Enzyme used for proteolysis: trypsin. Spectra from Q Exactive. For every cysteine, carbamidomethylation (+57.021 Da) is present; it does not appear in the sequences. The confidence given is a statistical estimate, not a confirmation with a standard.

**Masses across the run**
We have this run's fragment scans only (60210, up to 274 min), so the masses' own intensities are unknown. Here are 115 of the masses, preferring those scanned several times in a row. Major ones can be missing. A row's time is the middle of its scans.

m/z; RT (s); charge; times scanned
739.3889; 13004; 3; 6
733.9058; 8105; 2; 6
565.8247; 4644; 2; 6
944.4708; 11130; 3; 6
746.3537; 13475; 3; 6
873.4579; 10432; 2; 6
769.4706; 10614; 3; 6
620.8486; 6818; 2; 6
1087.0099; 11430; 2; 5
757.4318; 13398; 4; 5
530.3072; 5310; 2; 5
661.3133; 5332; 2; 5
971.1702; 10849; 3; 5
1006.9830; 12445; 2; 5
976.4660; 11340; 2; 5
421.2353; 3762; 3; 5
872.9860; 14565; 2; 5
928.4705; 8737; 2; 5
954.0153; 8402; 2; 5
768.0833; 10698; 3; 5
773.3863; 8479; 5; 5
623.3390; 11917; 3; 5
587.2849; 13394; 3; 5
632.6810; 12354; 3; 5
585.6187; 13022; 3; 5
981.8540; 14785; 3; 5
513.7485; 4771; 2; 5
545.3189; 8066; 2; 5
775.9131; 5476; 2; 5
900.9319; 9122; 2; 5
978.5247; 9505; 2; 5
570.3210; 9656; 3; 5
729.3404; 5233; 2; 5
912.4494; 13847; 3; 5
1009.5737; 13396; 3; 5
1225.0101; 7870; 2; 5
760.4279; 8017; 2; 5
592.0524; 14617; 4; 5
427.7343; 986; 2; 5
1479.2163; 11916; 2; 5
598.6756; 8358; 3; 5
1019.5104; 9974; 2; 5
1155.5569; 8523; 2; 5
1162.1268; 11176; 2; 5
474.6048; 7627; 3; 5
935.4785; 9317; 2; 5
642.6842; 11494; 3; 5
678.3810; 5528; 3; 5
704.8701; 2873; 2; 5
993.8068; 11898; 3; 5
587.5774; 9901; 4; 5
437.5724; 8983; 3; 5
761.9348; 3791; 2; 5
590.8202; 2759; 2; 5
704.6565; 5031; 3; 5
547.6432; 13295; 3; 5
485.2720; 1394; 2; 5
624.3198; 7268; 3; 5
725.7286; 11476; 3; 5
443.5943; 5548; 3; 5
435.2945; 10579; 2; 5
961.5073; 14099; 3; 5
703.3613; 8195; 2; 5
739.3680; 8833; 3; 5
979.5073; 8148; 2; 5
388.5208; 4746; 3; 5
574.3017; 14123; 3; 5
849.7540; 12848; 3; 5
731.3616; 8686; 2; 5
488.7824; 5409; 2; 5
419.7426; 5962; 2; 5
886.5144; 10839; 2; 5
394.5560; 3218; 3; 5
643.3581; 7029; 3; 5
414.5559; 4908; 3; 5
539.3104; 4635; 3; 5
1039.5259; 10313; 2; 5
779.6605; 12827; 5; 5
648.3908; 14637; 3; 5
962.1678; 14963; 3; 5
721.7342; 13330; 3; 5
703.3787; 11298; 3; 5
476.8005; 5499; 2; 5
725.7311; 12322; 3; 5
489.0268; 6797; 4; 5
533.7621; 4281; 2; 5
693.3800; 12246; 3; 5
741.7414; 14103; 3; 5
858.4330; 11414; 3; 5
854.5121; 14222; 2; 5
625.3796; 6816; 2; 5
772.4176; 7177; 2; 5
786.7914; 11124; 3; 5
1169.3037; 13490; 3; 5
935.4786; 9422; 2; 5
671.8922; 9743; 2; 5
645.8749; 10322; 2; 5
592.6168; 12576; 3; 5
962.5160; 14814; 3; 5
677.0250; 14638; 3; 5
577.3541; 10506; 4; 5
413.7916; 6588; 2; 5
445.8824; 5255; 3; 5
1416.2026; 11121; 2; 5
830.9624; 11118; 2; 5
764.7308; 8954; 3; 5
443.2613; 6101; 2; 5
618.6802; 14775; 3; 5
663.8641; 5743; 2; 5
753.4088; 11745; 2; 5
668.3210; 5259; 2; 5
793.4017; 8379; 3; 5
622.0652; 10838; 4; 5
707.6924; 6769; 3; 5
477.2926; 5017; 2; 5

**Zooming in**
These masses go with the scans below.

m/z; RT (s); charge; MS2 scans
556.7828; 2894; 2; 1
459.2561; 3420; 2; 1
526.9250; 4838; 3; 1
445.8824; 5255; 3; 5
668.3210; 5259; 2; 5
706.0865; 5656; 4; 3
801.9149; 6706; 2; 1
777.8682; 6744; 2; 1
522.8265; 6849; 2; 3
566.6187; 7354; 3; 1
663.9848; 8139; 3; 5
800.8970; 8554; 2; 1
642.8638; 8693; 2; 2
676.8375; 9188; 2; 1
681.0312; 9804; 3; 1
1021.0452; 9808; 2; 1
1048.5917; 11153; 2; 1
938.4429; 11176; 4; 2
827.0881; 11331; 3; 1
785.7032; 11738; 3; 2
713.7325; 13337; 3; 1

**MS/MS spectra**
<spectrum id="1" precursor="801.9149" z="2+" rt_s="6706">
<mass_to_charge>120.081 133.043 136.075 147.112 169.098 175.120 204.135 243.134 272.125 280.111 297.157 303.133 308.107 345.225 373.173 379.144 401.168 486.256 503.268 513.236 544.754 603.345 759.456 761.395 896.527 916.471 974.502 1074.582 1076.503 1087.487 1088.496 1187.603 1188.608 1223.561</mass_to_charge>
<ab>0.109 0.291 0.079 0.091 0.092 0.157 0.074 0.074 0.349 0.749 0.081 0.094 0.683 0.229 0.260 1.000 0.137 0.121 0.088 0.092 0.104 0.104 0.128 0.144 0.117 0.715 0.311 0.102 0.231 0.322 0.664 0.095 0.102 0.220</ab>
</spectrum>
Hits: unidentified

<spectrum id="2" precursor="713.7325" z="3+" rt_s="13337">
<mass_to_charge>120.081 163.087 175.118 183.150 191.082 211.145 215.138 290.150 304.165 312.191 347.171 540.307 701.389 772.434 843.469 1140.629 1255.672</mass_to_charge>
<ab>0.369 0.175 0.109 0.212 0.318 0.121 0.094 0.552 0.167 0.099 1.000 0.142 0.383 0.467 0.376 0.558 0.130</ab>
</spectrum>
Hits: {"[Carbamyl]-FVGLPLTIDPSLAAGSAPTLR": 0.40}
Assigned peaks:
mz,ion
347.17,b3
1140.63,y12
290.15,b2
772.43,y8
701.39,y7
843.47,y9
120.08,imm. F
191.08,b1
183.15,internal LP-28
163.09,a1
540.31,y5-17
1255.67,y13
211.15,internal LP
175.12,y1
312.19,internal PLT
215.14,internal LT

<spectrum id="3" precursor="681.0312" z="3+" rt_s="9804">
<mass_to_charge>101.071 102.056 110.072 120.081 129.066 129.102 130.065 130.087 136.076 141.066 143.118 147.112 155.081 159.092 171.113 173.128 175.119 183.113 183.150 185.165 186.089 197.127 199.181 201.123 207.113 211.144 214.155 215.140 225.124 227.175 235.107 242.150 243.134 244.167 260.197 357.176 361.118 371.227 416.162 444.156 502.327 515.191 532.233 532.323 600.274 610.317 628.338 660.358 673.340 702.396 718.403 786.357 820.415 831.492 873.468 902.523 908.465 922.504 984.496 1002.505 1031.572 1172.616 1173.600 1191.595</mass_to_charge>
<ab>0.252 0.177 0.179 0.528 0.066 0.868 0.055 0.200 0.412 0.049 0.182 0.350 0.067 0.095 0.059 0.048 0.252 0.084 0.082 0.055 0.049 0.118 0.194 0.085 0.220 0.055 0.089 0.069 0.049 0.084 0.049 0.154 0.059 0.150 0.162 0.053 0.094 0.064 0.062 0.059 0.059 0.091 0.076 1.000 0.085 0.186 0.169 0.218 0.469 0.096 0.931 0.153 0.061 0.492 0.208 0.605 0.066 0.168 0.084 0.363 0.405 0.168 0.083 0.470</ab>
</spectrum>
Hits: {"QILDSALQGIEEQNLEIK": 0.90}
Assigned peaks:
mz,ion
129.10,y1-18
1002.51,y8
147.11,y1
101.07,a1
873.47,y7
130.09,y1-17
610.32,b6-18
102.06,imm. E
628.34,b6
1172.62,y10
260.20,y2
242.15,b2
214.16,a2
984.50,y8-18
371.23,y3-18
502.33,y4
357.18,internal NLE
225.12,b2-17

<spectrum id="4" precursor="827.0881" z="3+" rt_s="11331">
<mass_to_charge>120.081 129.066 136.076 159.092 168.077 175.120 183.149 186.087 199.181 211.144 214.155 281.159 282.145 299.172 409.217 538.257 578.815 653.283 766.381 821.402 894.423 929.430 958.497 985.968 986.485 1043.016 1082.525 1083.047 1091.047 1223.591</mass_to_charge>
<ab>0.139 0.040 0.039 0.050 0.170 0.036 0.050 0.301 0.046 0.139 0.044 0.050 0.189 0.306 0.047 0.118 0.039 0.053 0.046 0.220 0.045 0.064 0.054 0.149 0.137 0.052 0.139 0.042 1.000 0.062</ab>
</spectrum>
Hits: {"QGIPLITDRFDSLEQLDEFSR": 0.99}
Assigned peaks:
mz,ion
1091.05,y18^2
299.17,b3
186.09,b2
821.40,y13^2
282.15,b3-17
168.08,b2-18
985.97,y16^2
211.14,internal IP
120.08,imm. F
1082.53,y18-17^2
538.26,y4
929.43,y15^2
1223.59,y10
653.28,y5
281.16,b3-18
183.15,internal IP-28
409.22,y3
766.38,y6
894.42,y7
175.12,y1

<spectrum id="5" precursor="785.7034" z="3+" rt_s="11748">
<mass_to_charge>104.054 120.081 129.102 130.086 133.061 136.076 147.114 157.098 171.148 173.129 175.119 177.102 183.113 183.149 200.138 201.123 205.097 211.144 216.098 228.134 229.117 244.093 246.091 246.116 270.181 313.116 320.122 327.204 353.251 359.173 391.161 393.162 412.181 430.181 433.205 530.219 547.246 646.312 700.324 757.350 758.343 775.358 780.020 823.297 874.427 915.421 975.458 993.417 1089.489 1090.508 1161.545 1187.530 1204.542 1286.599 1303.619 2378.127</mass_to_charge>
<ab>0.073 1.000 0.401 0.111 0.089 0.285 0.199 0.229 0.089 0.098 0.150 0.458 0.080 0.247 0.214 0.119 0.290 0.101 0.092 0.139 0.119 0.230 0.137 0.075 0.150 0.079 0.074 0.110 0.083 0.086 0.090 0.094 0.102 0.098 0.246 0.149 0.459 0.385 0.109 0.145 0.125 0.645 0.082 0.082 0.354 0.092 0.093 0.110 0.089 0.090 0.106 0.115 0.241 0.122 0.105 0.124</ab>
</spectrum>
Hits: {"GFDQFMNLVVDNTVEVNGNDK": 0.99}
Assigned peaks:
mz,ion
120.08,imm. F
775.36,y7
547.25,y5
177.10,a2
129.10,y1-18
646.31,y6
874.43,y8
205.10,b2
433.21,y4
1204.54,y11
244.09,internal DQ
200.14,internal NL-28
147.11,y1
530.22,y5-17
757.35,y7-18
228.13,internal NL
246.09,internal MN
758.34,y7-17
1286.60,y12-17
229.12,internal VE
201.12,internal TV
1187.53,y11-17
130.09,y1-17
327.20,internal NLV
1303.62,y12
173.13,internal TV-28
975.46,y9
216.10,internal NT
391.16,internal FDQ
359.17,internal MNL
780.02,precursor-17^3
823.30,b7-17
183.11,internal TV-18
320.12,b3
104.05,imm. M

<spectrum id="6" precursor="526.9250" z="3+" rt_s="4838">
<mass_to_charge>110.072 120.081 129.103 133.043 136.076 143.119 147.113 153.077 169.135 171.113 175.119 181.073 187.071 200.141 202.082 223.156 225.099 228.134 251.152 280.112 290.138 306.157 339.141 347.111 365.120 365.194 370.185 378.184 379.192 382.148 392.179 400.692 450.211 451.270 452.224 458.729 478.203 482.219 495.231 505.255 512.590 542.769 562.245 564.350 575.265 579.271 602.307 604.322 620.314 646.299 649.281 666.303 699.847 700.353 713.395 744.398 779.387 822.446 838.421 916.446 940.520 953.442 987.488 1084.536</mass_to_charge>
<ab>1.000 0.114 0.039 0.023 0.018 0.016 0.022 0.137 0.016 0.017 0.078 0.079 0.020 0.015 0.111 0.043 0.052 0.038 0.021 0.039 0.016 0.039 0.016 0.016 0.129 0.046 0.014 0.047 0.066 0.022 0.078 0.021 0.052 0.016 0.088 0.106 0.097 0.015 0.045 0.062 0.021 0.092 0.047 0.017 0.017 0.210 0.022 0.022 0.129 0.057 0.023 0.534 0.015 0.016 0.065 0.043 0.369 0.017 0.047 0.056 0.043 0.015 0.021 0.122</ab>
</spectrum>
Hits: {"[Carbamyl]-HSNIPAHISPCFR": 0.80}
Assigned peaks:
mz,ion
110.07,imm. H
666.30,y5
779.39,y6
579.27,y4
153.08,a1
365.12,b3-17
1084.54,y9
120.08,imm. F
202.08,internal SN
458.73,y7^2
478.20,b4-17
542.77,y9^2
181.07,b1
392.18,b7-17^2
175.12,y1
646.30,b6-17
916.45,y7
450.21,y7-17^2
562.25,y4-17
495.23,b4
223.16,internal HI-28
306.16,internal PAH
228.13,internal NI
133.04,imm. C(cam)
649.28,y5-17
382.15,b3
987.49,y8
251.15,internal HI
400.69,b7^2
575.27,b5-17
290.14,y4^2
700.35,y12^2+i
482.22,y3
699.85,y12^2
200.14,internal NI-28

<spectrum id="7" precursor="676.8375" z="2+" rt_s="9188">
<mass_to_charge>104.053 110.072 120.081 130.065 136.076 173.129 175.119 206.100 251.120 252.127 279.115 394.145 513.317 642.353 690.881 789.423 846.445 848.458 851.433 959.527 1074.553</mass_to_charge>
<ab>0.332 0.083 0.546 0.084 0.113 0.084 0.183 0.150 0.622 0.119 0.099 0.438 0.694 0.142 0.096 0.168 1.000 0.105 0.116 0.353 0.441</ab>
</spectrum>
Hits: {"MFDLGFEPQIR": 0.99}
Assigned peaks:
mz,ion
846.45,y7
513.32,y4
251.12,a2
120.08,imm. F
1074.55,y9
394.15,b3
959.53,y8
104.05,imm. M
175.12,y1
789.42,y6
642.35,y5
279.12,b2

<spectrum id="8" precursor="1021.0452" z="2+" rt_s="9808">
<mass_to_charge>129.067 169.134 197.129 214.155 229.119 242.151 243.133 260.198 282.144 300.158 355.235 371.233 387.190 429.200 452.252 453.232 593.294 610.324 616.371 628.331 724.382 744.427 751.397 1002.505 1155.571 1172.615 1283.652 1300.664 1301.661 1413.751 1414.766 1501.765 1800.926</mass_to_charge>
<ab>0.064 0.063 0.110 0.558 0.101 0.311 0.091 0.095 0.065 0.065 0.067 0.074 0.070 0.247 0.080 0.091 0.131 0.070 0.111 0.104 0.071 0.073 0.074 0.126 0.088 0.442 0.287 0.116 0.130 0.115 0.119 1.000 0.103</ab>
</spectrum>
The same neutral mass as scan 3, in a different charge state and at about the same time. Recurring here: scan 3's b2, b6, y2, y8 and y10.
Hits: {"QILDSALQGIEEQNLEIK": 0.99}
Assigned peaks:
mz,ion
214.16,a2
1172.62,y10
242.15,b2
1283.65,y11-17
429.20,internal GIEE
1301.66,y11+i
1002.51,y8
1414.77,y12+i
1300.66,y11
1413.75,y12
616.37,y5
628.33,b6
229.12,internal LD
260.20,y2
453.23,b4-17
243.13,internal IE
452.25,b4-18
371.23,y3-18
744.43,y6
724.38,b7-17
387.19,internal LDSA
610.32,b6-18
355.24,b3
300.16,internal GIE
282.14,internal GIE-18

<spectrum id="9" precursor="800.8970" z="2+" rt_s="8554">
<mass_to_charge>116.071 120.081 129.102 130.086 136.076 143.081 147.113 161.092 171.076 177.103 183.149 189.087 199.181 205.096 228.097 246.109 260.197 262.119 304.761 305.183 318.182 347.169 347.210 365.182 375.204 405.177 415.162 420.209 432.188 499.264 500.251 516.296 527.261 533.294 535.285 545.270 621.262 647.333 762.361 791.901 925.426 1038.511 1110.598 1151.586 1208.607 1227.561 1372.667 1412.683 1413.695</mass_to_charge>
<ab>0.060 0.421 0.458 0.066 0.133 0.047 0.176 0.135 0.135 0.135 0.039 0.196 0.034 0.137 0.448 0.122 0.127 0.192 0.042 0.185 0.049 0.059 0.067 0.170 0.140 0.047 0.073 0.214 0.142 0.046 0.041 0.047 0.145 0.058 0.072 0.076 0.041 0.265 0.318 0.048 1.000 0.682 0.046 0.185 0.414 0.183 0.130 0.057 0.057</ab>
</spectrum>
Hits: {"STGFGLIYDNLDSAK": 0.99}
Assigned peaks:
mz,ion
925.43,y8
1038.51,y9
129.10,y1-18
228.10,b3-18
120.08,imm. F
1208.61,y11
762.36,y7
647.33,y6
420.21,y4
189.09,b2
262.12,internal GFG
305.18,y3
1151.59,y10
147.11,y1
432.19,b5-18
375.20,internal GFGL
205.10,internal GF
171.08,b2-18
161.09,a2
177.10,internal GF-28
136.08,imm. Y
246.11,b3
545.27,b6-18
130.09,y1-17
533.29,y5
318.18,internal FGL

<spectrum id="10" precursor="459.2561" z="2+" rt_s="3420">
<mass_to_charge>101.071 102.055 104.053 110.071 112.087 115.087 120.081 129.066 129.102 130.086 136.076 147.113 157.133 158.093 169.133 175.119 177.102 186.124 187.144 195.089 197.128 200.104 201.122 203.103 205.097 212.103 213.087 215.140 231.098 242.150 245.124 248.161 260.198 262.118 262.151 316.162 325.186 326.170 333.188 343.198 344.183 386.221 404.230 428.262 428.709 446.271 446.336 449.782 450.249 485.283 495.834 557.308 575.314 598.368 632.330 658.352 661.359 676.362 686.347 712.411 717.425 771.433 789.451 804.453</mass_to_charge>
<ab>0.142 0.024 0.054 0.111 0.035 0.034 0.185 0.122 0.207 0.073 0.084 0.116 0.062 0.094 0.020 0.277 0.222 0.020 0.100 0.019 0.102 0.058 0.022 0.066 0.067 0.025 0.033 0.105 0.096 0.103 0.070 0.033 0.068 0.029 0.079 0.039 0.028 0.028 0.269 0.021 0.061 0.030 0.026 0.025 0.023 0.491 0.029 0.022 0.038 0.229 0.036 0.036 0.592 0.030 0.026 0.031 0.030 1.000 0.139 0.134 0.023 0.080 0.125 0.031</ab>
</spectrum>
Hits: {"GALTEIASR": 0.99}
Assigned peaks:
mz,ion
676.36,y6
575.31,y5
446.27,y4
175.12,y1
333.19,y3
101.07,a2
789.45,y7
129.07,b2
215.14,internal LT
242.15,b3
197.13,internal LT-18
187.14,internal LT-28
231.10,internal TE
158.09,y1-17
771.43,y7-18
262.15,y2
245.12,y2-17
203.10,internal TE-28
344.18,internal LTE
316.16,y3-17
450.25,precursor-18^2
557.31,y5-18
112.09,imm. R-17
213.09,internal TE-18
658.35,y6-18
386.22,y7-18^2
326.17,internal LTE-18
325.19,b4-18
428.26,y4-18
102.06,imm. E
343.20,b4

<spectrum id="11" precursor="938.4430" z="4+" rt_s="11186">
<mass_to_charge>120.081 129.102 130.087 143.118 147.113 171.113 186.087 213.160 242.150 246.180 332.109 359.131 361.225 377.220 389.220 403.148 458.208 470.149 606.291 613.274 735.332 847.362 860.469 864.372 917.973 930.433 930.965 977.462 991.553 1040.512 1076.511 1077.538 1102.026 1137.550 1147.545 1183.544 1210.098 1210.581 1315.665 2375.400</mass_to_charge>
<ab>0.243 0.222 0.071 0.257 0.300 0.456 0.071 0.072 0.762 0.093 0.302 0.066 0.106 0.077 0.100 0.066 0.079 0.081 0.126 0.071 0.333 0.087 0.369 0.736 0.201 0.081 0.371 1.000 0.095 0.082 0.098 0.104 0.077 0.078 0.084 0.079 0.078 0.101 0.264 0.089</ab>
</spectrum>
Hits: {"GVAFPTCVSVNNTVCHFSPLATDEAVLEENDMVK": 0.90}
Assigned peaks:
mz,ion
977.46,y8
864.37,y7
171.11,internal VA
930.97,y17^2
735.33,y6
147.11,y1
143.12,internal VA-28
120.08,imm. F
129.10,a2
606.29,y5
1076.51,y9
246.18,y2
847.36,y7-17
1147.55,y10
458.21,internal PTCV
377.22,y3
213.16,internal VL
130.09,y1-17

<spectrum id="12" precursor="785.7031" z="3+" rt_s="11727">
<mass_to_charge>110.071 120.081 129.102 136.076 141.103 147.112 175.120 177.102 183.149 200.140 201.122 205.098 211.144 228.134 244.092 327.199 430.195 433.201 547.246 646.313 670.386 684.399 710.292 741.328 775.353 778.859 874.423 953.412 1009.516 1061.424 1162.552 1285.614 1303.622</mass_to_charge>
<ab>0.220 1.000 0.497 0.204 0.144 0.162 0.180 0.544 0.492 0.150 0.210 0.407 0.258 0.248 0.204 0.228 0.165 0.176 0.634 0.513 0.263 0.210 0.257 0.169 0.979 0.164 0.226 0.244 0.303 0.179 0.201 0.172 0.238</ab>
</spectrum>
The same precursor as scan 5 and at about the same time. Recurring here: scan 5's b2, y1, y4, y5, y6, y7, y8 and y12.
Hits: {"GFDQFMNLVVDNTVEVNGNDK": 0.90}
Assigned peaks:
mz,ion
120.08,imm. F
775.35,y7
547.25,y5
177.10,a2
646.31,y6
129.10,y1-18
205.10,b2
228.13,internal NL
953.41,b8
1303.62,y12
327.20,internal NLV
874.42,y8
201.12,internal TV
244.09,internal DQ
433.20,y4
1285.61,y12-18
430.20,internal VDNT
147.11,y1
200.14,internal NL-28

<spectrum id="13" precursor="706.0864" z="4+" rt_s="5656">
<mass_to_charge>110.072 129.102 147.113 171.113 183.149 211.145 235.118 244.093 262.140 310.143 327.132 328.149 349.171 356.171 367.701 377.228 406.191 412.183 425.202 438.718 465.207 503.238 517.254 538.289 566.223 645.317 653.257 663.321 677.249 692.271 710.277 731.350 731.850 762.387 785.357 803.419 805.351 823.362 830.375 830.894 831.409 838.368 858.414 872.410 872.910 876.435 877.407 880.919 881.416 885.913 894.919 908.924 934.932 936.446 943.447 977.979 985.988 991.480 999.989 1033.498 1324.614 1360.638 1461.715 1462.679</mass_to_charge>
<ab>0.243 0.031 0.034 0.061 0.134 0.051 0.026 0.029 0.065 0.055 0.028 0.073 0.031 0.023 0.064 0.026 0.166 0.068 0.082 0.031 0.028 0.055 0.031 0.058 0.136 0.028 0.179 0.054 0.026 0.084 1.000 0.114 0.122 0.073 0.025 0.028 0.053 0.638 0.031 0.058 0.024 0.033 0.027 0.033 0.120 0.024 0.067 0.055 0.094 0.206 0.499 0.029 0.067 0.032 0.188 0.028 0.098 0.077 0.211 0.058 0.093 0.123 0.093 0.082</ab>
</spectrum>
Hits: none found

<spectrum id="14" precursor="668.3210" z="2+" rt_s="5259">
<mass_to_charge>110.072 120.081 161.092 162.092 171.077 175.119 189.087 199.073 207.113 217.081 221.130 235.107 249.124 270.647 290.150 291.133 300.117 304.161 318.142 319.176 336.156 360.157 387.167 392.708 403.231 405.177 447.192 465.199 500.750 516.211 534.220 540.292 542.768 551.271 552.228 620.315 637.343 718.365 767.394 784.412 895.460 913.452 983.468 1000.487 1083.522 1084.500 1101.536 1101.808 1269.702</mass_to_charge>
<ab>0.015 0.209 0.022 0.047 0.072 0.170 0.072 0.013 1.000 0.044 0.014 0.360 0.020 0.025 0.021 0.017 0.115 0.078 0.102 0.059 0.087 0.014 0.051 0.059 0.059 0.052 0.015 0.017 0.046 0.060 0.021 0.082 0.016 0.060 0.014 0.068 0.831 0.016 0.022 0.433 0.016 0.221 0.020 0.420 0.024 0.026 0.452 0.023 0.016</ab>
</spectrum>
Hits: {"SFTSEFPHVER": 0.99}
Assigned peaks:
mz,ion
207.11,a2
637.34,y5
1101.54,y9
784.41,y6
1000.49,y8
235.11,b2
913.45,y7
120.08,imm. F
175.12,y1
318.14,b3-18
336.16,b3
540.29,y4
304.16,y2
189.09,internal TS
171.08,internal TS-18
620.32,y5-17
551.27,y9^2
392.71,y6^2
319.18,y5^2
403.23,y3
405.18,b4-18
500.75,y8^2
217.08,internal SE
1084.50,y9-17
1083.52,y9-18
161.09,internal TS-28
534.22,b5-18
249.12,internal FT
983.47,y8-17
465.20,internal FTSE
110.07,imm. H
552.23,b5
221.13,internal FT-28
199.07,internal SE-18

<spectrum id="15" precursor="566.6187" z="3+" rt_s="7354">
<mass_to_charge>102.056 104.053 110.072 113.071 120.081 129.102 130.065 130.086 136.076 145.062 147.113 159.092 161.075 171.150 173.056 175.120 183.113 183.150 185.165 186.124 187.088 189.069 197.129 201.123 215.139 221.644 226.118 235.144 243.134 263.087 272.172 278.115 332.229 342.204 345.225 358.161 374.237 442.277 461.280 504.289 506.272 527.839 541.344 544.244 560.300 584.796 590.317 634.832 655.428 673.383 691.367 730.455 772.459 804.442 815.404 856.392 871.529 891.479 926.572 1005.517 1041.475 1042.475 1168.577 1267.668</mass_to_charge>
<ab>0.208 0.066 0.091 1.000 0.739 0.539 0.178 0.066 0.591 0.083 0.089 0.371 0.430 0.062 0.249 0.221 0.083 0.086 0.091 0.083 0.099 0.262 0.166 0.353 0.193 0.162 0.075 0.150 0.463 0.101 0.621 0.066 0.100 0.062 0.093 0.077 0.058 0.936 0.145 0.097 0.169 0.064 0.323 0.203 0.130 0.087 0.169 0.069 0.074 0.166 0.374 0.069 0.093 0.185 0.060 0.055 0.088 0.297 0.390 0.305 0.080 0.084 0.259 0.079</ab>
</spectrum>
Hits: {"GMLEVYNSLTEEGKK": 0.99}
Assigned peaks:
mz,ion
136.08,imm. Y
129.10,y1-18
161.08,a2
691.37,y6
1005.52,y9
891.48,y8
189.07,b2
1168.58,y10
102.06,imm. E
804.44,y7
590.32,y5
461.28,y4
332.23,y3
147.11,y1
584.80,y10^2
1267.67,y11
130.09,y1-17
104.05,imm. M
342.20,internal LEV

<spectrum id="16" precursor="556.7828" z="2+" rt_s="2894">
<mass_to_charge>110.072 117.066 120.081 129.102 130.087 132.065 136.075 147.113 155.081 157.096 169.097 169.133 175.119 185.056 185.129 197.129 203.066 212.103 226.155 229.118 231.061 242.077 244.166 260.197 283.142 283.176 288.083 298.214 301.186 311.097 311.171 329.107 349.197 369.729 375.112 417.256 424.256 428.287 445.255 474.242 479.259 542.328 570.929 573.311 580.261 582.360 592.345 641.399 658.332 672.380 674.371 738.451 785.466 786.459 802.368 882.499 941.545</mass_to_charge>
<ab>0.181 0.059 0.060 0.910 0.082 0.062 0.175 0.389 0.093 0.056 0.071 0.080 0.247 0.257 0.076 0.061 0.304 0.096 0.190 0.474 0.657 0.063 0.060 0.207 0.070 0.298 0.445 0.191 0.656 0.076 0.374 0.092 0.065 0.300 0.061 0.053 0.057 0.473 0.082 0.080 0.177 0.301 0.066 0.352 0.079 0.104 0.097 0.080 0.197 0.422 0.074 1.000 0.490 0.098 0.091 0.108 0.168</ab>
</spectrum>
Hits: {"DDGSPVNPAIK": 0.99}
Assigned peaks:
mz,ion
738.45,y7
129.10,y1-18
231.06,b2
428.29,y4
288.08,b3
147.11,y1
311.17,internal PVN
203.07,a2
542.33,y5
369.73,y7^2
260.20,y2
479.26,internal PVNPA
882.50,y9
592.35,internal PVNPAI
130.09,y1-17
641.40,y6
283.14,internal NPA
375.11,b4

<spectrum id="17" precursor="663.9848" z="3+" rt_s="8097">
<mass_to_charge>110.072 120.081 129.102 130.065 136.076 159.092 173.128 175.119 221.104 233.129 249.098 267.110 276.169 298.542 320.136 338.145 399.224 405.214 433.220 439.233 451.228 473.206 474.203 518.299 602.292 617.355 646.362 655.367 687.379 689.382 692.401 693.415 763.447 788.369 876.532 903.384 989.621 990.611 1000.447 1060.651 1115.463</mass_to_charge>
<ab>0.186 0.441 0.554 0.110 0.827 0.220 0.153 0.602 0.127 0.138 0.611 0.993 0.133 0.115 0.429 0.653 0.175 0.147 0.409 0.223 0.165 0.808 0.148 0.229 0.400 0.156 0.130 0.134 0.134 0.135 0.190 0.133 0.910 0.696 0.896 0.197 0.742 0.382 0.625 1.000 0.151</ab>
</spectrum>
Hits: {"FKELPPYDPDWYYTR": 0.99}
Assigned peaks:
mz,ion
136.08,imm. Y
788.37,y5
1000.45,y7
175.12,y1
120.08,imm. F
602.29,y4
518.30,b4
439.23,y3
159.09,imm. W
903.38,y6
1115.46,y8
405.21,b3
276.17,b2

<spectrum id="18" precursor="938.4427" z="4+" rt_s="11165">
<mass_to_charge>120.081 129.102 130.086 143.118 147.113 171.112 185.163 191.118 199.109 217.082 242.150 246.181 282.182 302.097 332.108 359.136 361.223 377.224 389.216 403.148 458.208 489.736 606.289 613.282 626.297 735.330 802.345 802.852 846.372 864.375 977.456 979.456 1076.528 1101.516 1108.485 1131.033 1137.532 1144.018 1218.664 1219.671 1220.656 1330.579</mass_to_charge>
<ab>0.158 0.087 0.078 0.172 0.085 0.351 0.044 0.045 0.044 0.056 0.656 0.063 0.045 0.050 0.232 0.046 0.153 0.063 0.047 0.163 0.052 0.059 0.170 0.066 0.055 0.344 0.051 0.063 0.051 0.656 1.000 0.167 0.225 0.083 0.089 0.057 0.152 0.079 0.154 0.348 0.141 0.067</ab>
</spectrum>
The same precursor as scan 11 and at about the same time. Recurring here: scan 11's y1, y2, y3, y5, y6, y7, y8 and y9.
Hits: {"GVAFPTCVSVNNTVCHFSPLATDEAVLEENDMVK": 0.60}
Assigned peaks:
mz,ion
977.46,y8
864.38,y7
171.11,internal VA
735.33,y6
1076.53,y9
143.12,internal VA-28
606.29,y5
120.08,imm. F
129.10,a2
147.11,y1
1144.02,y20-18^2
130.09,y1-17
246.18,y2
377.22,y3
217.08,internal TD
458.21,internal PTCV
846.37,y7-18
359.14,internal PTC
282.18,internal PLA
199.11,internal PT

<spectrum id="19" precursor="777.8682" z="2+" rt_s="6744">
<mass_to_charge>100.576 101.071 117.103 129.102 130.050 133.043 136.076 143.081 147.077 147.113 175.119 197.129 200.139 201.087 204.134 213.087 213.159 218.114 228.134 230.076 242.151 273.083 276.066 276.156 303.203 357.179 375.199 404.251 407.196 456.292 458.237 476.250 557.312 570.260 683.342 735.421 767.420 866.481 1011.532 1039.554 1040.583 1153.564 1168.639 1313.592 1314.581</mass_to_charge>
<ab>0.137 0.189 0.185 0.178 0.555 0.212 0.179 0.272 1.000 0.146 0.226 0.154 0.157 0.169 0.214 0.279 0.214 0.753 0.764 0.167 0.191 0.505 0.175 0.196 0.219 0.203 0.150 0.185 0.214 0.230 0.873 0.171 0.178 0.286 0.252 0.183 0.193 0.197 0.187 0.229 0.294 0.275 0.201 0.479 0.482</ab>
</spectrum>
Hits: {"AAVCDNLQLYMEK": 0.99}
Assigned peaks:
mz,ion
1313.59,y10
570.26,y4
1153.56,y9
143.08,b2
683.34,y5
407.20,y3
133.04,imm. C(cam)
276.16,y2
242.15,b3
101.07,imm. Q
136.08,imm. Y
129.10,y1-18
147.11,y1

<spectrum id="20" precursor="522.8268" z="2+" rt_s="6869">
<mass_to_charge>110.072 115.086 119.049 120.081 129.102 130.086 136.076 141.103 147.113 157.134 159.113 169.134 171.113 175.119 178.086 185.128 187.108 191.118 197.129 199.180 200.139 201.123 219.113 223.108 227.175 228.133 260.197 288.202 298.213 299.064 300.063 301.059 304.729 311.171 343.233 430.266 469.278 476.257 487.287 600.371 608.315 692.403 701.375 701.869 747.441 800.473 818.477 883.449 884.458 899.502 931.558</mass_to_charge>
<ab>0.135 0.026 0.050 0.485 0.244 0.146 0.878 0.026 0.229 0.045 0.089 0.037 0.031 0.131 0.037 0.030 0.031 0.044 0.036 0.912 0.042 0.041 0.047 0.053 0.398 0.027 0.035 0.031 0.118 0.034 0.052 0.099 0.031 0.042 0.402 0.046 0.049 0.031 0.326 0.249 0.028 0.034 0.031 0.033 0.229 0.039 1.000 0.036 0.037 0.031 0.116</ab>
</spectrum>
Hits: {"IIAFIGSPVK": 0.99}
Assigned peaks:
mz,ion
818.48,y8
199.18,a2
120.08,imm. F
343.23,y3
227.18,b2
487.29,y5
600.37,y6
129.10,y1-18
147.11,y1
747.44,y7
130.09,y1-17
298.21,b3
931.56,y9
469.28,y5-18
219.11,internal AF
430.27,y4
157.13,internal IA-28
191.12,internal AF-28
800.47,y8-18
169.13,internal PV-28
197.13,internal PV
171.11,internal IG
185.13,internal IA

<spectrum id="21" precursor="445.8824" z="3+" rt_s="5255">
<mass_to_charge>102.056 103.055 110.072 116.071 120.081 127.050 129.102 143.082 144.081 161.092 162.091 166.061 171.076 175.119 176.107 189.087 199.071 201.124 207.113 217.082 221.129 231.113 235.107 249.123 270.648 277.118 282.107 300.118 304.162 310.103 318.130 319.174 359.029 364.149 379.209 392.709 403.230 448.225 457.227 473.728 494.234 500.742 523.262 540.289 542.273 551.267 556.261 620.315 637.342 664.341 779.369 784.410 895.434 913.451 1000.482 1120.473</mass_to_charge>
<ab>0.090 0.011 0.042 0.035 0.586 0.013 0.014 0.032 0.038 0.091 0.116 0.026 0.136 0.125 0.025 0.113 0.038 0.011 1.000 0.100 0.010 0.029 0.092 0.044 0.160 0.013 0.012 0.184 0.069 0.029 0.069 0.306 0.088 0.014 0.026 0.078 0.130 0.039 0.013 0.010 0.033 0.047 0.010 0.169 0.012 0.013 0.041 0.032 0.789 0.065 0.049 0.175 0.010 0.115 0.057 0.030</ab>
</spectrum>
The same neutral mass as scan 14, at another charge and at about the same time. Shared peaks include that scan's y5, y5^2, y6, y6^2, y7, y8, y8^2 and y9^2.
Hits: {"SFTSEFPHVER": 0.99}
Assigned peaks:
mz,ion
207.11,a2
637.34,y5
120.08,imm. F
319.17,y5^2
300.12,internal TSE-18
784.41,y6
540.29,y4
270.65,y4^2
171.08,internal TS-18
403.23,y3
175.12,y1
913.45,y7
189.09,internal TS
217.08,internal SE
235.11,b2
161.09,internal TS-28
102.06,imm. E
392.71,y6^2
318.13,internal TSE
304.16,y2
1000.48,y8
500.74,y8^2
249.12,internal FT
110.07,imm. H
448.23,y7-18^2
199.07,internal SE-18
620.32,y5-17
231.11,internal FT-18
364.15,internal SEF
457.23,y7^2
277.12,internal EF
551.27,y9^2
221.13,internal FT-28
523.26,y4-17
895.43,y7-18

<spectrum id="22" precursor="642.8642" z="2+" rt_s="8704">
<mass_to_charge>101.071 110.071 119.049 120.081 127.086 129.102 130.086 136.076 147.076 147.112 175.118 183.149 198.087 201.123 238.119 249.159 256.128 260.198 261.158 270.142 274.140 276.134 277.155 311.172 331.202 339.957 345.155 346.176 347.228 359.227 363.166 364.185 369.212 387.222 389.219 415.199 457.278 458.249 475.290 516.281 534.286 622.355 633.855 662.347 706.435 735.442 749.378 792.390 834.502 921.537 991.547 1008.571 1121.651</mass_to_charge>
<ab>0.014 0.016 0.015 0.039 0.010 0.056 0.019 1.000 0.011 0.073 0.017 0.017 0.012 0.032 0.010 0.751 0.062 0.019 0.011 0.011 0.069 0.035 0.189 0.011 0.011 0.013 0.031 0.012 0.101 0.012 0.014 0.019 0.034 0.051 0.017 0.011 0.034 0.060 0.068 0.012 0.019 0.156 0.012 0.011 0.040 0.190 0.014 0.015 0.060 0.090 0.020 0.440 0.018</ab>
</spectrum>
Hits: {"YLSSVLFQSIK": 0.99}
Assigned peaks:
mz,ion
136.08,imm. Y
249.16,a2
1008.57,y9
735.44,y6
277.16,b2
622.36,y5
347.23,y3
921.54,y8
147.11,y1
274.14,internal SSV
475.29,y4
256.13,internal SSV-18
834.50,y7
129.10,y1-18
387.22,internal LSSV
120.08,imm. F
276.13,internal FQ
457.28,y4-18
201.12,internal LS
345.16,internal FQS-18
991.55,y9-17
364.19,b3
260.20,y2
130.09,y1-17
1121.65,y10
389.22,internal LFQ
363.17,internal FQS
101.07,imm. Q
346.18,b3-18
633.86,precursor-18^2
261.16,internal LF

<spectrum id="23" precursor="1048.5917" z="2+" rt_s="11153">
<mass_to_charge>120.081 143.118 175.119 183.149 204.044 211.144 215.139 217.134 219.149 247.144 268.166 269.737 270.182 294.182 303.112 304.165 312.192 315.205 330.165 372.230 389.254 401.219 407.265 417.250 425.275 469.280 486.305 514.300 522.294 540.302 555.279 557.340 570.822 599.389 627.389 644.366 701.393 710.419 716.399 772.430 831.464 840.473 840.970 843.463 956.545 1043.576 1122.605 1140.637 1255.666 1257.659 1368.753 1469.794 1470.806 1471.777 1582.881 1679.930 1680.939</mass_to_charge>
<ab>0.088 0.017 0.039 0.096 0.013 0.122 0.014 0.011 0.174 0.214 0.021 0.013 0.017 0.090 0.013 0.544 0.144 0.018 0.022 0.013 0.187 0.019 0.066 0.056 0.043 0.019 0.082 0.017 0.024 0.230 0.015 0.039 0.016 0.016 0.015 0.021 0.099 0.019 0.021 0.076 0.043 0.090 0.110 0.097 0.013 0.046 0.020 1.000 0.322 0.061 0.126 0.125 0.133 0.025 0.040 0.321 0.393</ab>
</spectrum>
Hits: {"FVGLPLTIDPSLAAGSAPTLR": 0.99}
Assigned peaks:
mz,ion
1140.64,b11
304.17,b3
1680.94,y17+i
1255.67,y13
1679.93,y17
540.30,internal PLTID
247.14,b2
389.25,y3
219.15,a2
312.19,internal PLT
1470.81,y15+i
1368.75,y14
1469.79,y15
211.14,internal LP
840.97,y17^2+i
701.39,y7
843.46,y9
183.15,internal LP-28
294.18,internal PLT-18
840.47,y17^2
120.08,imm. F
486.31,y4
772.43,y8
417.25,b4
1043.58,y11
831.46,y17-18^2
425.28,internal LPLT
1582.88,y16
557.34,y5
175.12,y1
522.29,y11^2
330.17,internal TID
268.17,internal GLP
644.37,y6
710.42,b7-18
469.28,y4-17
514.30,b5
270.18,internal VGL
599.39,a6
570.82,y12^2
627.39,b6
215.14,internal LT
956.55,b9

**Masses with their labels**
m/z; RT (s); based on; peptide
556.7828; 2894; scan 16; DDGSPVNPAIK
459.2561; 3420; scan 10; GALTEIASR
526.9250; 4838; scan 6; [Carbamyl]-HSNIPAHISPCFR (uncertain)
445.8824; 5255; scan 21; SFTSEFPHVER
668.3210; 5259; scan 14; SFTSEFPHVER
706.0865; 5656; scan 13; unknown
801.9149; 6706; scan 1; unknown
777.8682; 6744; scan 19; AAVCDNLQLYMEK
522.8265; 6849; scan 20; IIAFIGSPVK
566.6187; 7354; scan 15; GMLEVYNSLTEEGKK
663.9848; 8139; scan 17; FKELPPYDPDWYYTR
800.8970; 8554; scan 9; STGFGLIYDNLDSAK
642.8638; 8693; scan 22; YLSSVLFQSIK
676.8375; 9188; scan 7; MFDLGFEPQIR
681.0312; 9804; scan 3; QILDSALQGIEEQNLEIK
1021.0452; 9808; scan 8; QILDSALQGIEEQNLEIK
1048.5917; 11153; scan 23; FVGLPLTIDPSLAAGSAPTLR
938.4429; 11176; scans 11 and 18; GVAFPTCVSVNNTVCHFSPLATDEAVLEENDMVK
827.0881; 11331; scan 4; QGIPLITDRFDSLEQLDEFSR
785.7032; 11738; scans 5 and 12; GFDQFMNLVVDNTVEVNGNDK
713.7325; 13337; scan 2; [Carbamyl]-FVGLPLTIDPSLAAGSAPTLR (only a guess)